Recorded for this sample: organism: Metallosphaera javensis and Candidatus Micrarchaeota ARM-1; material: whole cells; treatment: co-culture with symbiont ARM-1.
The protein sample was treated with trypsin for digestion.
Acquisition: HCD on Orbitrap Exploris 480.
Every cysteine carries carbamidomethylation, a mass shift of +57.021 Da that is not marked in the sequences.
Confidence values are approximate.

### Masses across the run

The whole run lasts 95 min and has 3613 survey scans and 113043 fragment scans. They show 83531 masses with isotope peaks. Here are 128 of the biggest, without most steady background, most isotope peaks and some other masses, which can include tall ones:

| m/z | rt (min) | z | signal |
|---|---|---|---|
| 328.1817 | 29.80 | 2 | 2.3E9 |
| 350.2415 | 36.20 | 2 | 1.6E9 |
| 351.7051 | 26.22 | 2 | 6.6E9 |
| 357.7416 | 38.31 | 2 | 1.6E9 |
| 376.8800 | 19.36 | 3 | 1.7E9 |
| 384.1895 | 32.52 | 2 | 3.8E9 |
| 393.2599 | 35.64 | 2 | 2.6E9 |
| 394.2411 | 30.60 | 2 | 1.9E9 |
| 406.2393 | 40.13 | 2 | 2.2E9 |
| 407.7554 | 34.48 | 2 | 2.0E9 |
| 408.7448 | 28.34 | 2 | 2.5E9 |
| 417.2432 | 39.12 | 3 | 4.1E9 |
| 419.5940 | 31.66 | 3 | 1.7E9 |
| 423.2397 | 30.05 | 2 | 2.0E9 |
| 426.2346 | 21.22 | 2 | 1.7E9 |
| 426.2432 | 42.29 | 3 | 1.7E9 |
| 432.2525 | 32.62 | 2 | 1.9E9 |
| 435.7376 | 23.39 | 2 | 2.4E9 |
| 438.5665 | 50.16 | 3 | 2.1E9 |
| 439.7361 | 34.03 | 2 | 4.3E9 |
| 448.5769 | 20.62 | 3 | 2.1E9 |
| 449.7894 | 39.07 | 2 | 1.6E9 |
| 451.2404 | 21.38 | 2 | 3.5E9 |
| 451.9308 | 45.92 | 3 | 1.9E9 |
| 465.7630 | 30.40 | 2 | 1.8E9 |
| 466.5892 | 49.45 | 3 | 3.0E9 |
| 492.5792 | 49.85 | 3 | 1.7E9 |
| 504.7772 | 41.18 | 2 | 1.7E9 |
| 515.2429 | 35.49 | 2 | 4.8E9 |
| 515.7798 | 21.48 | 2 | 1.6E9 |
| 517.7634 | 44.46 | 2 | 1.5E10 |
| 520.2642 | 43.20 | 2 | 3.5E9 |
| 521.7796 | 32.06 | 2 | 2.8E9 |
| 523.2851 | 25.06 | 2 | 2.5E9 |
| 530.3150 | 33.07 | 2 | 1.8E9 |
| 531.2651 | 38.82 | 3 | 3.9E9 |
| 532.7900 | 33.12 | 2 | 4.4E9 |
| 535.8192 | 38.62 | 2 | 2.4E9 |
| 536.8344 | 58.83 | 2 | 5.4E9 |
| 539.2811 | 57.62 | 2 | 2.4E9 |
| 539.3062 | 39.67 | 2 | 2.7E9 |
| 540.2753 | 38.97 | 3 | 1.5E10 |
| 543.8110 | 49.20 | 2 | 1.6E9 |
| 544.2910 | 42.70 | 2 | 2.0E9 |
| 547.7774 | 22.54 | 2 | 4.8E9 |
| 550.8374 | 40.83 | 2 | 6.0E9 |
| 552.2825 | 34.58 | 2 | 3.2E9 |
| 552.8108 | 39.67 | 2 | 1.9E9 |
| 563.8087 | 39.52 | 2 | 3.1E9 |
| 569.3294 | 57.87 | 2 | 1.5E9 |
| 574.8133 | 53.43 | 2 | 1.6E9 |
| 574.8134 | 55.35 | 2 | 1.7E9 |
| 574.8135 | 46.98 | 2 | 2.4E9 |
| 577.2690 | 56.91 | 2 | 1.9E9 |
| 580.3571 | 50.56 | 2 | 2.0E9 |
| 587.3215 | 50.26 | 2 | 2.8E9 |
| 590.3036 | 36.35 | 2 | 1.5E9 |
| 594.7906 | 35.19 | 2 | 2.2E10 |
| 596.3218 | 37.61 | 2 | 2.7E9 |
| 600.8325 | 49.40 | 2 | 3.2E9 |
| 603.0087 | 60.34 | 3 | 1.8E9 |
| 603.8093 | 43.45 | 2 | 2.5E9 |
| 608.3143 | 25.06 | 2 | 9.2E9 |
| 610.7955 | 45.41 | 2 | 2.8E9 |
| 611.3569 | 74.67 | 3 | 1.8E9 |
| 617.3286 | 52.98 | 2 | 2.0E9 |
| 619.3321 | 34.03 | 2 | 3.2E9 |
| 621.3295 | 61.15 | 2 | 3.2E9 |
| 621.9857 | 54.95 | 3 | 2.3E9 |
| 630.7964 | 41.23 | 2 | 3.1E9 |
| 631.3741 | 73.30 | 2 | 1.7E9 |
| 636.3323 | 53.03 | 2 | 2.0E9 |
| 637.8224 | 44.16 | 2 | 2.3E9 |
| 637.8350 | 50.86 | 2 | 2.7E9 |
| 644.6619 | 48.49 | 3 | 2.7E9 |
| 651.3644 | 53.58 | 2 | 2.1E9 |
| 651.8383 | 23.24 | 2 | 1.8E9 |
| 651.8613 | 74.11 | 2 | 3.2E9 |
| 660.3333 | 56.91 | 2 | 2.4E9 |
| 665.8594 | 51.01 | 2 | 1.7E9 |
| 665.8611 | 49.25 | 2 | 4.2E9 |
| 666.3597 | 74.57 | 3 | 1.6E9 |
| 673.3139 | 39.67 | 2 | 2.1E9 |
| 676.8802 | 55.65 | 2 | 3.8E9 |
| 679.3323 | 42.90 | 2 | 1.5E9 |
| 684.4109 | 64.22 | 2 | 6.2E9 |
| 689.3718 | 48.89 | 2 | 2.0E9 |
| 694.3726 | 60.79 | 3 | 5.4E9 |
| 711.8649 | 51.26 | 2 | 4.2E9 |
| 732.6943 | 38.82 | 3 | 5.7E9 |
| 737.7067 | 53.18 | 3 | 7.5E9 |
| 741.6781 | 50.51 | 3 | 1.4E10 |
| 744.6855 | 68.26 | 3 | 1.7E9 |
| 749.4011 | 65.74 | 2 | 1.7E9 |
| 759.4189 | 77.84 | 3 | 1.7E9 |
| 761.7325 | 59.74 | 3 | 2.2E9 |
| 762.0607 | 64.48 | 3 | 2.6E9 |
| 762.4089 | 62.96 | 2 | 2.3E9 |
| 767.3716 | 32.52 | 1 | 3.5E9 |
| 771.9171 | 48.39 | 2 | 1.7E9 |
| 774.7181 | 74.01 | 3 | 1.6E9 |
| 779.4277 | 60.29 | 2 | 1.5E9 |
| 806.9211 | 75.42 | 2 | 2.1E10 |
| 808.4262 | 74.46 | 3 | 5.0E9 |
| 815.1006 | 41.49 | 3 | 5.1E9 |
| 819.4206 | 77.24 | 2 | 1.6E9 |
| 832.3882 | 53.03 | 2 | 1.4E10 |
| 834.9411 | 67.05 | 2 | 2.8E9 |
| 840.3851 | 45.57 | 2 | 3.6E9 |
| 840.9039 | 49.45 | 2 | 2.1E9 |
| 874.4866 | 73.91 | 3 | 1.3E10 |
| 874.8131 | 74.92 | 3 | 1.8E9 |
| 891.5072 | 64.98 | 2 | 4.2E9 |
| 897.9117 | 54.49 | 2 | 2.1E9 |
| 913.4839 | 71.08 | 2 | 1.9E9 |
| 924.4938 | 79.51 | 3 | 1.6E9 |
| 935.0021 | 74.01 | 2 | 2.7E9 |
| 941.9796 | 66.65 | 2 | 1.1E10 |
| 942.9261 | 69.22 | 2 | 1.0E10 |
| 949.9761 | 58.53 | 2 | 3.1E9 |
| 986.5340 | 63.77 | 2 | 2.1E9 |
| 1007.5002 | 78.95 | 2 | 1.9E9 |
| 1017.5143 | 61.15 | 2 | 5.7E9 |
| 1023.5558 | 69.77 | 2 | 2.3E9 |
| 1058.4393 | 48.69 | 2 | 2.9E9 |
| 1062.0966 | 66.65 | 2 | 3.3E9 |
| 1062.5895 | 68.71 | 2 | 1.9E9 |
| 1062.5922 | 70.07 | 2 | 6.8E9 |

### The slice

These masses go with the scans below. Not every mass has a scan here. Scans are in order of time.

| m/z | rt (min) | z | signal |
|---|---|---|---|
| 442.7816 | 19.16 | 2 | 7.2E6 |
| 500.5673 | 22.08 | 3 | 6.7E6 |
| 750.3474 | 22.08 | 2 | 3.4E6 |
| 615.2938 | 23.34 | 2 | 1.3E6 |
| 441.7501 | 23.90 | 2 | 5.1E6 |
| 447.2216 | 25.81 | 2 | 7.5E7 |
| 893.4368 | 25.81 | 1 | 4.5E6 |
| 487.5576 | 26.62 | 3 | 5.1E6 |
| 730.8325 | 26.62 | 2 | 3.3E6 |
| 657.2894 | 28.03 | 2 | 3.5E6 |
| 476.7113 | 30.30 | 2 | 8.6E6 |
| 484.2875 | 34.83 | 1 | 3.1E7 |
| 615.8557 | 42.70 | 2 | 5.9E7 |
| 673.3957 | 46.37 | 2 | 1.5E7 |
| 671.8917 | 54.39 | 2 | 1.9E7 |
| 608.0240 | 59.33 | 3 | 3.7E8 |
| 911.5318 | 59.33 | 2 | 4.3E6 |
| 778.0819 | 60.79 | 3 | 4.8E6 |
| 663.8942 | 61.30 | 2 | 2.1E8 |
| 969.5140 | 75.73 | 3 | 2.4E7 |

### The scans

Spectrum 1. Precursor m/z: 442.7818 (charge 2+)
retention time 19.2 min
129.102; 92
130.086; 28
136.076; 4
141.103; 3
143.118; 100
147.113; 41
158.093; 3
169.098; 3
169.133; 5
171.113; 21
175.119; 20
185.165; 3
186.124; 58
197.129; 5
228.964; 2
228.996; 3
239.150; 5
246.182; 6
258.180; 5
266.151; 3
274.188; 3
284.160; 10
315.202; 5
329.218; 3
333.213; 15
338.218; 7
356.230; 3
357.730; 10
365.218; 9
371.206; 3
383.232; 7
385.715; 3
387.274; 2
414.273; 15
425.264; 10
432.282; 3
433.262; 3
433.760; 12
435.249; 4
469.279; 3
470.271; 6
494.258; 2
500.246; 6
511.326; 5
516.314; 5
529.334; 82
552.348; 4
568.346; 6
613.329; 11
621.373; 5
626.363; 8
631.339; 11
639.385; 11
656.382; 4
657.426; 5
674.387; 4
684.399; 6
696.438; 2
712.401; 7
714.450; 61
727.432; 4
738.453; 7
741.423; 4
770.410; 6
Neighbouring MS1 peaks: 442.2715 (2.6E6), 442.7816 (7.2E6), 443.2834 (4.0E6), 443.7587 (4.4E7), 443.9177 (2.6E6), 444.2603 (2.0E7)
Leading candidate: GLGKPVSVK, probability 0.99
Fragment matches: a2 143.118, y1-H2O 129.102, y5 529.334, y7 714.450, internal GK 186.124, y1 147.113, y1-NH3 130.086, b2 171.113, y8++ 414.273, y3 333.213, b7 639.385, internal PVS 284.160, y7++ 357.730, b4-H2O 338.218, b8 738.453, internal PVSV 383.232, y2 246.182, y6 657.426, y5-H2O 511.326, internal PV 197.129, y3-H2O 315.202, b7-H2O 621.373, internal PV-CO 169.133, b6 552.348, b4 356.230, internal PVS-H2O 266.151, y4 432.282, y6++ 329.218, y7-H2O 696.438

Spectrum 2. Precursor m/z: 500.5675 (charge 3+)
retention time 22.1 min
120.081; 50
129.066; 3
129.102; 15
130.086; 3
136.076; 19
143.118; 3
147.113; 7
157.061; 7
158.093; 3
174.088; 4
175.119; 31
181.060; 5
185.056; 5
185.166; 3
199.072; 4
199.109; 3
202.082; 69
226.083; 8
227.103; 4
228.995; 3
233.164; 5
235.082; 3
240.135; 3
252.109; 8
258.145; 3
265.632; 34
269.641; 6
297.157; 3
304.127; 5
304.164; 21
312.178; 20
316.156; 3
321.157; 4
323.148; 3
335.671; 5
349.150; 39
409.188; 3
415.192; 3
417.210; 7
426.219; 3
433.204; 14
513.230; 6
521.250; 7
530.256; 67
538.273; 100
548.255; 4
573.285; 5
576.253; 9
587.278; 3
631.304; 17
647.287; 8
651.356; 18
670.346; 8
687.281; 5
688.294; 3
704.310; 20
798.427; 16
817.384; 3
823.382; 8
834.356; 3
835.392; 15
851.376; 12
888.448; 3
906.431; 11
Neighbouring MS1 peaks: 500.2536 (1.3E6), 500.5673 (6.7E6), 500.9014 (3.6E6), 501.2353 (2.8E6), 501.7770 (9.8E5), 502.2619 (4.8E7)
Leading candidate: unassigned

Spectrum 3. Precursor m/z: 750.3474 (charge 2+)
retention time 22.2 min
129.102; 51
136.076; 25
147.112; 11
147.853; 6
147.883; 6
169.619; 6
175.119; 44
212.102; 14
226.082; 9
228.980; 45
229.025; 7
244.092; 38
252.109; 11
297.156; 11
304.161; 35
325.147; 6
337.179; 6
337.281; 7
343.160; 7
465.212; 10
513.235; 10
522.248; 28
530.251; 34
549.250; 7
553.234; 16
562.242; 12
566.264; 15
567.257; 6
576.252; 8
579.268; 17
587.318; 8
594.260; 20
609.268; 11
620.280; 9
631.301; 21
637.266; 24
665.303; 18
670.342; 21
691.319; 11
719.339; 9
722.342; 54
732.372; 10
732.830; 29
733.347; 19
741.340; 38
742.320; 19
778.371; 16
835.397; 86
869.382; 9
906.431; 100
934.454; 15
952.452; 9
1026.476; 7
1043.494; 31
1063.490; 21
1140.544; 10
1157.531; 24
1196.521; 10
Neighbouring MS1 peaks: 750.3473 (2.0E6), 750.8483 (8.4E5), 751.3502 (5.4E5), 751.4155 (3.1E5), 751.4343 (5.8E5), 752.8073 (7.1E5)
Leading candidate: unidentified

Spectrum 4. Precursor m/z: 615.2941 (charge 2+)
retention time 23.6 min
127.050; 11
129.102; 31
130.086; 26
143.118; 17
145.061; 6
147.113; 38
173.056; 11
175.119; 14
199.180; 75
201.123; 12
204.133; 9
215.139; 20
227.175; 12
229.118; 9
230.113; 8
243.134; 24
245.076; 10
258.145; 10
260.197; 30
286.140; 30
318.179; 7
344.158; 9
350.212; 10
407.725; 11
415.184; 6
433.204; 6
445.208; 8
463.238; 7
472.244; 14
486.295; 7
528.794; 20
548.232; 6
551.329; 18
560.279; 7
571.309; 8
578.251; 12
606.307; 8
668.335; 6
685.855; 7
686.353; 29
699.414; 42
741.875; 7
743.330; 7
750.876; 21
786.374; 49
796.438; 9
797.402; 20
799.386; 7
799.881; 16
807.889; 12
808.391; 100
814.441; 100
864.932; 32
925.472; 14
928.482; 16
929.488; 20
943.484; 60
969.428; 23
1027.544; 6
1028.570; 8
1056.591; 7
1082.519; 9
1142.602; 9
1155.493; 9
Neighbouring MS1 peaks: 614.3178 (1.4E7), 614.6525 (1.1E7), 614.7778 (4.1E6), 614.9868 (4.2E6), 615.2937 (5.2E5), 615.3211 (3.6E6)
Leading candidate: no confident match

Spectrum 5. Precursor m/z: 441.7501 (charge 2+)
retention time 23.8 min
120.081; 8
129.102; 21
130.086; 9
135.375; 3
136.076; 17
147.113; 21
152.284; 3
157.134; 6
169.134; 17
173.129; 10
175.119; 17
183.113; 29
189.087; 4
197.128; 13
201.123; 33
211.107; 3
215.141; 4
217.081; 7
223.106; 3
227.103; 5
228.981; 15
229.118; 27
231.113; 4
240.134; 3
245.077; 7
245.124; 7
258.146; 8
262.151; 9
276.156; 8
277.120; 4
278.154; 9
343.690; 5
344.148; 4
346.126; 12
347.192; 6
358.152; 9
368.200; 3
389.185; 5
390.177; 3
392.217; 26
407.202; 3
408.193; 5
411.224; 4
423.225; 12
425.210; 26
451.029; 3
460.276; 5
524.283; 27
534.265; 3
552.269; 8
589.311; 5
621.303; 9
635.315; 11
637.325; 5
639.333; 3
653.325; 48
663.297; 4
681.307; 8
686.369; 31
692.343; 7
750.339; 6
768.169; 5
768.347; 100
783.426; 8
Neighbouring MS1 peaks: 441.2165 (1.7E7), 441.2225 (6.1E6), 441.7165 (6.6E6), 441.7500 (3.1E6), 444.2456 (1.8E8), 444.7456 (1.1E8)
Leading candidate: VPPELAEK, probability 0.99
Fragment matches: y6 686.369, y7++ 392.217, y1-H2O 129.102, y1 147.113, a2 169.134, b2 197.128, b4 423.225, y1-NH3 130.086, y7 783.426, y2 276.156, y2-H2O 258.146, y3 347.192, y6++ 343.690, y4 460.276, internal PELA 411.224

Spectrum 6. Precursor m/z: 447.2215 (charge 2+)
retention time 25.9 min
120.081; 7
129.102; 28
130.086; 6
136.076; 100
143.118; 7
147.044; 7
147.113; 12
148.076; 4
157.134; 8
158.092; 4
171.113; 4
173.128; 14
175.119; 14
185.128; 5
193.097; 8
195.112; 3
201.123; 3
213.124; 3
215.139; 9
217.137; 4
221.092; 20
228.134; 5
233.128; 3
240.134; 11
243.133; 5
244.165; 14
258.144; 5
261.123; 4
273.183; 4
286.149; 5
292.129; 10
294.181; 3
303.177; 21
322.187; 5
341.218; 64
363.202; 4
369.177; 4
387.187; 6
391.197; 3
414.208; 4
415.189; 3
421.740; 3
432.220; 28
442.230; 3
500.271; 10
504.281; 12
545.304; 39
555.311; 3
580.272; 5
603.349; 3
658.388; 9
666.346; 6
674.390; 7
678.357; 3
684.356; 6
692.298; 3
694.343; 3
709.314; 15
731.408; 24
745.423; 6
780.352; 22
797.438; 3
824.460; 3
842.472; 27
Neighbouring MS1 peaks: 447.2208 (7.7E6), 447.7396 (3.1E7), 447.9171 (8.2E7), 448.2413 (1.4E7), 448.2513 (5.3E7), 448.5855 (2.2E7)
Leading candidate: IAEEEFR, probability 0.85
Fragment matches: y6 780.352, y5 709.314, y1 175.119, a2 157.134, immonium F 120.081, b2 185.128, y2 322.187, y4 580.272, y1-NH3 158.092
Likely co-fragmented peptide: YGAVYPPK [z=2] - y1 147.113, b2 221.092, y2 244.165, b3 292.129, y3 341.218, b4 391.197, y4 504.281, y5 603.349, y6 674.390, y7 731.408

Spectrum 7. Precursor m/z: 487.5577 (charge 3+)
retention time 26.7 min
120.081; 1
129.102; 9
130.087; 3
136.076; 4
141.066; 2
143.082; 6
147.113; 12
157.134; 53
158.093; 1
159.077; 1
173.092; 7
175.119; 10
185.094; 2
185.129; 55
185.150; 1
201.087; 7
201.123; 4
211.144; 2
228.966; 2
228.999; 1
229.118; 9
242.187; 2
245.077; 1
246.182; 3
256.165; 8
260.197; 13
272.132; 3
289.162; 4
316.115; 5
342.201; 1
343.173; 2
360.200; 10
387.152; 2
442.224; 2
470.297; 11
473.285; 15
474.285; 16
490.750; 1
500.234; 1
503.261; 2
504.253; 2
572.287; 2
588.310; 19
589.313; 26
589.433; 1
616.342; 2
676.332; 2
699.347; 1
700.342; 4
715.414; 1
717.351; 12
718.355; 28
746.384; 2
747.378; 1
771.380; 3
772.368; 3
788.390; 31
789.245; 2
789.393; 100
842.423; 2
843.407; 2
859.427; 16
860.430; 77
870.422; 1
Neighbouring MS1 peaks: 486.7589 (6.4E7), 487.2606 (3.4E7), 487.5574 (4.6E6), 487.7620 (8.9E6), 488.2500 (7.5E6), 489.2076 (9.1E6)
Leading candidate: ADM[Oxidation]FPHELSGGQR, probability 0.90
Fragment matches: y1 175.119, y3 360.200, y7 746.384, y5 504.253, y8++ 442.224, y3-NH3 343.173, y1-NH3 158.093, y9++ 490.750, immonium F 120.081, a2 159.077

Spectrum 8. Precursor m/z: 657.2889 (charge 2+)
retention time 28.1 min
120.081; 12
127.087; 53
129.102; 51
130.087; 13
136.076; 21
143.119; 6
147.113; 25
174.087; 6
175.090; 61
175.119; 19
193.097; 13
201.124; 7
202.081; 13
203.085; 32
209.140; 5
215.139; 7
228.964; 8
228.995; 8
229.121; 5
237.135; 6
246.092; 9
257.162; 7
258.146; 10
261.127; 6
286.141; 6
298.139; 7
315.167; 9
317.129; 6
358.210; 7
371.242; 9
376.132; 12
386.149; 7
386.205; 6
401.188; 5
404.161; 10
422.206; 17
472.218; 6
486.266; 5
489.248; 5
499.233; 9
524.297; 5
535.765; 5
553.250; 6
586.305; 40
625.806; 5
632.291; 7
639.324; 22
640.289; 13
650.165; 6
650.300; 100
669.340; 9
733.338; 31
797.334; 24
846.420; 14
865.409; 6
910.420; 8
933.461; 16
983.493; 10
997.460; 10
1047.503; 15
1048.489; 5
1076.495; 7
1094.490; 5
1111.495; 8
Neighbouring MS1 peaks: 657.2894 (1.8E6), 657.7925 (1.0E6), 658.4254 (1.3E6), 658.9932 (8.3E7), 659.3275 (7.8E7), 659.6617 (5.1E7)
Leading candidate: AMNSLM[Oxidation]PMM[Oxidation]QK, probability 0.95
Fragment matches: y5 650.300, a2 175.090, y1-H2O 129.102, y5-CH4SO 586.305, b2 203.085, y6-CH4SO 733.338, y1 147.113, y6 797.334, y3 422.206, y9-CH4SO 1047.503, y7-CH4SO 846.420, y1-NH3 130.087, y2-NH3 258.146, y8 997.460, b4 404.161, internal NSL 315.167, y8++ 499.233, y7 910.420, y9 1111.495, y2-H2O 257.162, b4-H2O 386.149, y3-CH4SO 358.210, b3 317.129, y4 553.250, y4-CH4SO 489.248

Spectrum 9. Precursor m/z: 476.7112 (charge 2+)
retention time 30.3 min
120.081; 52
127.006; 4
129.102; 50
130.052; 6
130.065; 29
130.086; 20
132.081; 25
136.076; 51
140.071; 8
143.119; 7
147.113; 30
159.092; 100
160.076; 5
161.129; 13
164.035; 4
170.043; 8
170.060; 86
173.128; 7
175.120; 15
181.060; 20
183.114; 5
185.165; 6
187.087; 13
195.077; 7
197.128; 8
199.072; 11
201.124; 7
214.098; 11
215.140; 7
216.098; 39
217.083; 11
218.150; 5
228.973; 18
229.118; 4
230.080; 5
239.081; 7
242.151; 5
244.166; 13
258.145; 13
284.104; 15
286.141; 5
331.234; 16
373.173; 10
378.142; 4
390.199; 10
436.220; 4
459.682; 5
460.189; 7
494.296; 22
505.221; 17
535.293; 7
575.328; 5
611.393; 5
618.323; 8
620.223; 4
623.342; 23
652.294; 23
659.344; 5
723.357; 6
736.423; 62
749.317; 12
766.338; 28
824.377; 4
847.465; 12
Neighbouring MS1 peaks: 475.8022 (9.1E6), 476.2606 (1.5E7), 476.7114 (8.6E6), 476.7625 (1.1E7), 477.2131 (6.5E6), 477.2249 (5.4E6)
Leading candidate: WNFDNEK, probability 0.99
Fragment matches: immonium W 159.092, immonium F 120.081, y1-H2O 129.102, y1 147.113, y6 766.338, y5 652.294, y1-NH3 130.086, y4 505.221, b2-NH3 284.104, y2-H2O 258.145, y6-NH3 749.317, y3 390.199, y3-NH3 373.173

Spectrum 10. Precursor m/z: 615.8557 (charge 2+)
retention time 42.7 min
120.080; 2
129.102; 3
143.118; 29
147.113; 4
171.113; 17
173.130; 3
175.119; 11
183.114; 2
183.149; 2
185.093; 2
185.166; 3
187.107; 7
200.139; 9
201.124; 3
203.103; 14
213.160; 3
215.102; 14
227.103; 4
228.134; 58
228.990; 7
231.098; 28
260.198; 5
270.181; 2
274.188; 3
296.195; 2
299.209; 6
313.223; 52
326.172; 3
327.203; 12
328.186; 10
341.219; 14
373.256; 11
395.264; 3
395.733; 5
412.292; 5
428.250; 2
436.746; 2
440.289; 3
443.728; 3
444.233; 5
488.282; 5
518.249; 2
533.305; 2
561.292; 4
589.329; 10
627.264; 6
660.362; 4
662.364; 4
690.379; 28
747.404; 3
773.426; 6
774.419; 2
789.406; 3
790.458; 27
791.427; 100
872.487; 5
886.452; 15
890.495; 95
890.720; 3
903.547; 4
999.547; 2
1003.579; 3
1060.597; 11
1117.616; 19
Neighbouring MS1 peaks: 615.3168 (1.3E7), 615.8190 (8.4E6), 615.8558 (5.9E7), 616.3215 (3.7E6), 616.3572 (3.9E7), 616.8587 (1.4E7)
Leading candidate: LGGIVTTTDVVR, probability 0.99
Fragment matches: y7 791.427, y8 890.495, b3 228.134, a4 313.223, a2 143.118, y6 690.379, y11 1117.616, b2 171.113, b4 341.219, internal TT 203.103, internal DV 215.102, internal GGIV 327.203, y1 175.119, y3 373.256, y10 1060.597, y5 589.329, a3 200.139, internal DV-CO 187.107, a5 412.292, y8-H2O 872.487, y4 488.282, internal IV-CO 185.166, internal VT 201.124, internal IV 213.160, b5 440.289, y2 274.188, y9 1003.579, internal VT-CO 173.130, internal TT-H2O 185.093, internal VT-H2O 183.114, y8-H2O++ 436.746, internal GIV 270.181

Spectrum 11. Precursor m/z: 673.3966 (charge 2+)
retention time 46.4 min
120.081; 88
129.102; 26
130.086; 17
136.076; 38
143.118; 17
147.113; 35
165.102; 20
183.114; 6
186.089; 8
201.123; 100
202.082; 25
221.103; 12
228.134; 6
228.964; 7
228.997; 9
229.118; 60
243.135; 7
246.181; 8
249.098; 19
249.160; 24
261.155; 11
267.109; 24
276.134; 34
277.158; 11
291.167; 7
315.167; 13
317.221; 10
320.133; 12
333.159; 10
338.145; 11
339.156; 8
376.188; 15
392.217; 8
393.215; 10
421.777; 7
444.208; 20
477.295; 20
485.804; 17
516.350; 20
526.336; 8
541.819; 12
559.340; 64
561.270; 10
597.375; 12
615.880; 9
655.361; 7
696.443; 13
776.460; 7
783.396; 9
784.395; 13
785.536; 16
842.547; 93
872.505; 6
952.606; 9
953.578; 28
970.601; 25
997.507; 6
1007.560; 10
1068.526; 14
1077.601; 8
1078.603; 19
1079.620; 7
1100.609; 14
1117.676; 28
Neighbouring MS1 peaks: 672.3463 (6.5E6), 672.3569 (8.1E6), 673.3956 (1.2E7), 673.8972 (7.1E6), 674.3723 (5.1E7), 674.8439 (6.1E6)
Leading candidate: DIFQGLGVK[Methyl]QVK, probability 0.90
Fragment matches: a2 201.123, y8 842.547, immonium F 120.081, y10++ 559.340, b2 229.118, y1 147.113, internal FQ 276.134, y10 1117.676, y9-NH3 953.578, y1-H2O 129.102, y9 970.601, y9-NH3++ 477.295, y4 516.350, y1-NH3 130.086, y9++ 485.804, b3 376.188, b10 1100.609, b5 561.270, internal FQG 333.159, y11++ 615.880, y2 246.181, internal QG 186.089, y8++ 421.777, internal QV 228.134

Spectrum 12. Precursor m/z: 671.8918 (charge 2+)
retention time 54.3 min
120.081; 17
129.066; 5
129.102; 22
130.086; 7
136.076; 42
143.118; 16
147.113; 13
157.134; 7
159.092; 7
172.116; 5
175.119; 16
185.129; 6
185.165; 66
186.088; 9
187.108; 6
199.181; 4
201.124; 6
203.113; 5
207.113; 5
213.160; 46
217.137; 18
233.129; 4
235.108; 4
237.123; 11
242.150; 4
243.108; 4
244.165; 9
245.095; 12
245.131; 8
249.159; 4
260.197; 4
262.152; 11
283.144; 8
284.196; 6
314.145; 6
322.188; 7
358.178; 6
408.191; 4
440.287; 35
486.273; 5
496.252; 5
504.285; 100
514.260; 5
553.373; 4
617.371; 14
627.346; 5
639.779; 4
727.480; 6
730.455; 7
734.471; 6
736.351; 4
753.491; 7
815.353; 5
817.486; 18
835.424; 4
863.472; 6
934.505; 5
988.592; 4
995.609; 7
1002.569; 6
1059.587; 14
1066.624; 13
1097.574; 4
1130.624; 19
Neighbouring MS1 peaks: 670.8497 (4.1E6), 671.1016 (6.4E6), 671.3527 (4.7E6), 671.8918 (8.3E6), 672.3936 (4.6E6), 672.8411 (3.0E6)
Leading candidate: VLAGGQSLIPM[Oxidation]LK, probability 0.99
Fragment matches: y4 504.285, a2 185.165, b2 213.160, y4-CH4SO 440.287, y1-H2O 129.102, y11 1130.624, y7 817.486, y10 1059.587, y5 617.371, y11-CH4SO 1066.624, y1 147.113, internal PM[Oxidation] 245.095, internal GQ 186.088, y6 730.455, y7-CH4SO 753.491, y1-NH3 130.086, internal LA-CO 157.134, b3 284.196, internal AGGQ 314.145, internal LA 185.129, y9 1002.569, internal IPM[Oxidation] 358.178, internal SL 201.124, y4-H2O 486.273, internal AG 129.066, y2 260.197, y5-CH4SO 553.373, internal GGQ 243.108, internal LAG 242.150

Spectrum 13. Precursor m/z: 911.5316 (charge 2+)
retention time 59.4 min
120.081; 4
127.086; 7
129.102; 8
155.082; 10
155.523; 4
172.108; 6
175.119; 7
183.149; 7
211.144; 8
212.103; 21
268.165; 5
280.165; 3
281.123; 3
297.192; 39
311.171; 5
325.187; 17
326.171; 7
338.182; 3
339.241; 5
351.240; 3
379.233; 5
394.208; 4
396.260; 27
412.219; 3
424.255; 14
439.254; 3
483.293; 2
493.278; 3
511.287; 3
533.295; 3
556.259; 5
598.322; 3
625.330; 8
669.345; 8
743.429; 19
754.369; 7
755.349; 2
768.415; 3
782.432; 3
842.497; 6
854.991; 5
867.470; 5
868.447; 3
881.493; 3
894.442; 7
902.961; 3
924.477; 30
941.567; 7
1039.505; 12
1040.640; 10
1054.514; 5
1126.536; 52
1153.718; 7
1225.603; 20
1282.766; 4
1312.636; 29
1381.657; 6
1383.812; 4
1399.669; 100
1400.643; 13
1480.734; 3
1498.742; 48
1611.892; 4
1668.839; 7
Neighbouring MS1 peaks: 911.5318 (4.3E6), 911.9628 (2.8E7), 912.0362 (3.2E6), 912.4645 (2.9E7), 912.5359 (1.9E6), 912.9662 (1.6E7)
Leading candidate: LPLDTEIVVVPLKEEK, probability 0.90
Fragment matches: y6 743.429, y9 1040.640, b6 669.345, b2 211.144, y1-H2O 129.102, y8 941.567, a2 183.149, y10 1153.718, y7 842.497, y15++ 854.991, y11 1282.766, y12 1383.812, b7 782.432, b4 439.254, b8 881.493, y4 533.295

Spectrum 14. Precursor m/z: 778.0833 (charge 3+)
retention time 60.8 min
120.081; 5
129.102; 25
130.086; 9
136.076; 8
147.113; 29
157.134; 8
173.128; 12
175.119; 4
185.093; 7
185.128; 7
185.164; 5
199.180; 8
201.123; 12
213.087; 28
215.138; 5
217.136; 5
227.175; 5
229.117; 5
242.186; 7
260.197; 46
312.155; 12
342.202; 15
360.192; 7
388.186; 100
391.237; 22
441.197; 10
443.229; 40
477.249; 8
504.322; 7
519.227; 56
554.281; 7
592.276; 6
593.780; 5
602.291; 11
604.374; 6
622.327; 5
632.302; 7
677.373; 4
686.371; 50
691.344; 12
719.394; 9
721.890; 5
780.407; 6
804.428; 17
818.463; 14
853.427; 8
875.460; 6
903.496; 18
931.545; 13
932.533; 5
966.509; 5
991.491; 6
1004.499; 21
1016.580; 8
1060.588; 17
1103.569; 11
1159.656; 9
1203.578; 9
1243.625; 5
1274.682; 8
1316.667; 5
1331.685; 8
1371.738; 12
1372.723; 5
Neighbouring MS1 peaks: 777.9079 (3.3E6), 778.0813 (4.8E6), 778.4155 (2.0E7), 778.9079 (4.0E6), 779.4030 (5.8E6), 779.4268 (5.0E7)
Leading candidate: SPIIHQNNSPDIIVLVDCGIK, probability 0.99
Fragment matches: y2 260.197, y1 147.113, y1-H2O 129.102, y8 903.496, y7 804.428, internal DII 342.202, y6 691.344, b11++ 602.291, y1-NH3 130.086, b11 1203.578, y9 1016.580, y4 477.249, y2-H2O 242.186, b2 185.093, y5 592.276, b9 991.491, b11-NH3++ 593.780, b12 1316.667

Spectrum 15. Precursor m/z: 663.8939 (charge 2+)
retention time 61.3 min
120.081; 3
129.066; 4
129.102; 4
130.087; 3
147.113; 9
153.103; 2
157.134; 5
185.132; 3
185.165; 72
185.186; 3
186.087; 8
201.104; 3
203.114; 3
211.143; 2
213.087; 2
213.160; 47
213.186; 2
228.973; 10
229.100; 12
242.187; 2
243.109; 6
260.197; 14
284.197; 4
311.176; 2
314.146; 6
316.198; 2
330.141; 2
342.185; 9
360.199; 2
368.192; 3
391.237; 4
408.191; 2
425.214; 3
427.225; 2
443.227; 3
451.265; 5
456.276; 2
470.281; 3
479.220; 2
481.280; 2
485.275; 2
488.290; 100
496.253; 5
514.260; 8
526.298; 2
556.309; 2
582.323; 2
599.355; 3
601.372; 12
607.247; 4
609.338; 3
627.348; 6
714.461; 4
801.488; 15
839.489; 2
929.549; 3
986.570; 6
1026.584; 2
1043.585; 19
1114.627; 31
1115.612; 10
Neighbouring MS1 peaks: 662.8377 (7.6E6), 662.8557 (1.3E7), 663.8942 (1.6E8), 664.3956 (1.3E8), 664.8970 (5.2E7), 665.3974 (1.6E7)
Against scan 12, this peptide measures about 16.00 Da lighter. Recurring here: scan 12's b2, b3, y1 and y2. Moved by the same mass: scan 12's y4 to 488.290, y5 to 601.372, y6 to 714.461, y7 to 801.488, y9 to 986.570.
Leading candidate: VLAGGQSLIPMLK, probability 0.99
Fragment matches: y4 488.290, a2 185.165, b2 213.160, y11 1114.627, y10 1043.585, y7 801.488, y2 260.197, internal PM 229.100, y5 601.372, y1 147.113, internal IPM 342.185, internal GQ 186.087, internal AGGQ 314.146, internal GGQ 243.109, y9 986.570, y6 714.461, y3 391.237, internal AG 129.066, b3 284.197, y1-H2O 129.102, y8 929.549, y4-H2O 470.281, internal PM-CO 201.104, y1-NH3 130.087, y8-H2O++ 456.276, y2-H2O 242.187, internal GGQS 330.141, b6 526.298, y9-NH3++ 485.275, internal IP 211.143

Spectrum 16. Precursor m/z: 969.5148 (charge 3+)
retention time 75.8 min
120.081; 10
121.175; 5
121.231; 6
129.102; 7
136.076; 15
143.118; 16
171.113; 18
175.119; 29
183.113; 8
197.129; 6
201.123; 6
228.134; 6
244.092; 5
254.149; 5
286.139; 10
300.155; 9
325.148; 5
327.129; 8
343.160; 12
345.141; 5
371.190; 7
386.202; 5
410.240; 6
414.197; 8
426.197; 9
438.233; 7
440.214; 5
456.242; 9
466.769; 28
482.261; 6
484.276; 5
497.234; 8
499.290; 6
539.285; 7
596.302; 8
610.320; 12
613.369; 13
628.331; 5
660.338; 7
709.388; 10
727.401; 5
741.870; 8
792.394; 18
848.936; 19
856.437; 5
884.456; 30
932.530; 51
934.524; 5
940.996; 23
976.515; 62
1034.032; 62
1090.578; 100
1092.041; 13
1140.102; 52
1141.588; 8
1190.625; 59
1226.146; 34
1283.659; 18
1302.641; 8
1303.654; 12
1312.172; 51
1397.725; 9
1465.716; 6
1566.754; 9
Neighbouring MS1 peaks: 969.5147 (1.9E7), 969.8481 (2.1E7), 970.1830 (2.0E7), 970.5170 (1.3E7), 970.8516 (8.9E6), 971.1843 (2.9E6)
Leading candidate: no peptide assigned

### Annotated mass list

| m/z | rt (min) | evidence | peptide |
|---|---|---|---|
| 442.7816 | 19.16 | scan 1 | GLGKPVSVK |
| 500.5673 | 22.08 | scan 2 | unlabelled |
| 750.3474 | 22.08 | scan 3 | unlabelled |
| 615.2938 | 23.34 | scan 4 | unlabelled |
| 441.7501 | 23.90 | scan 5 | VPPELAEK |
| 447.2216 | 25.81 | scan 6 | IAEEEFR |
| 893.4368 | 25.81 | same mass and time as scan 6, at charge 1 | IAEEEFR |
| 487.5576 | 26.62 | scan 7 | ADM[Oxidation]FPHELSGGQR |
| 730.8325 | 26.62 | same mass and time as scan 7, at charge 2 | ADM[Oxidation]FPHELSGGQR |
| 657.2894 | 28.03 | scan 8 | AMNSLM[Oxidation]PMM[Oxidation]QK |
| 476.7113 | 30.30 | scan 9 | WNFDNEK |
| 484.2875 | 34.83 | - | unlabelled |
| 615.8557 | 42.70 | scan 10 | LGGIVTTTDVVR |
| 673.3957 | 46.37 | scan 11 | DIFQGLGVK[Methyl]QVK |
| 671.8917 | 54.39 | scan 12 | VLAGGQSLIPM[Oxidation]LK |
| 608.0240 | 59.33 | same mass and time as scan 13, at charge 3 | LPLDTEIVVVPLKEEK |
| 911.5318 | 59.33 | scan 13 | LPLDTEIVVVPLKEEK |
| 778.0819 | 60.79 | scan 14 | SPIIHQNNSPDIIVLVDCGIK |
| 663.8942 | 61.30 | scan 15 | VLAGGQSLIPMLK |
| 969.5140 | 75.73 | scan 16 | unlabelled |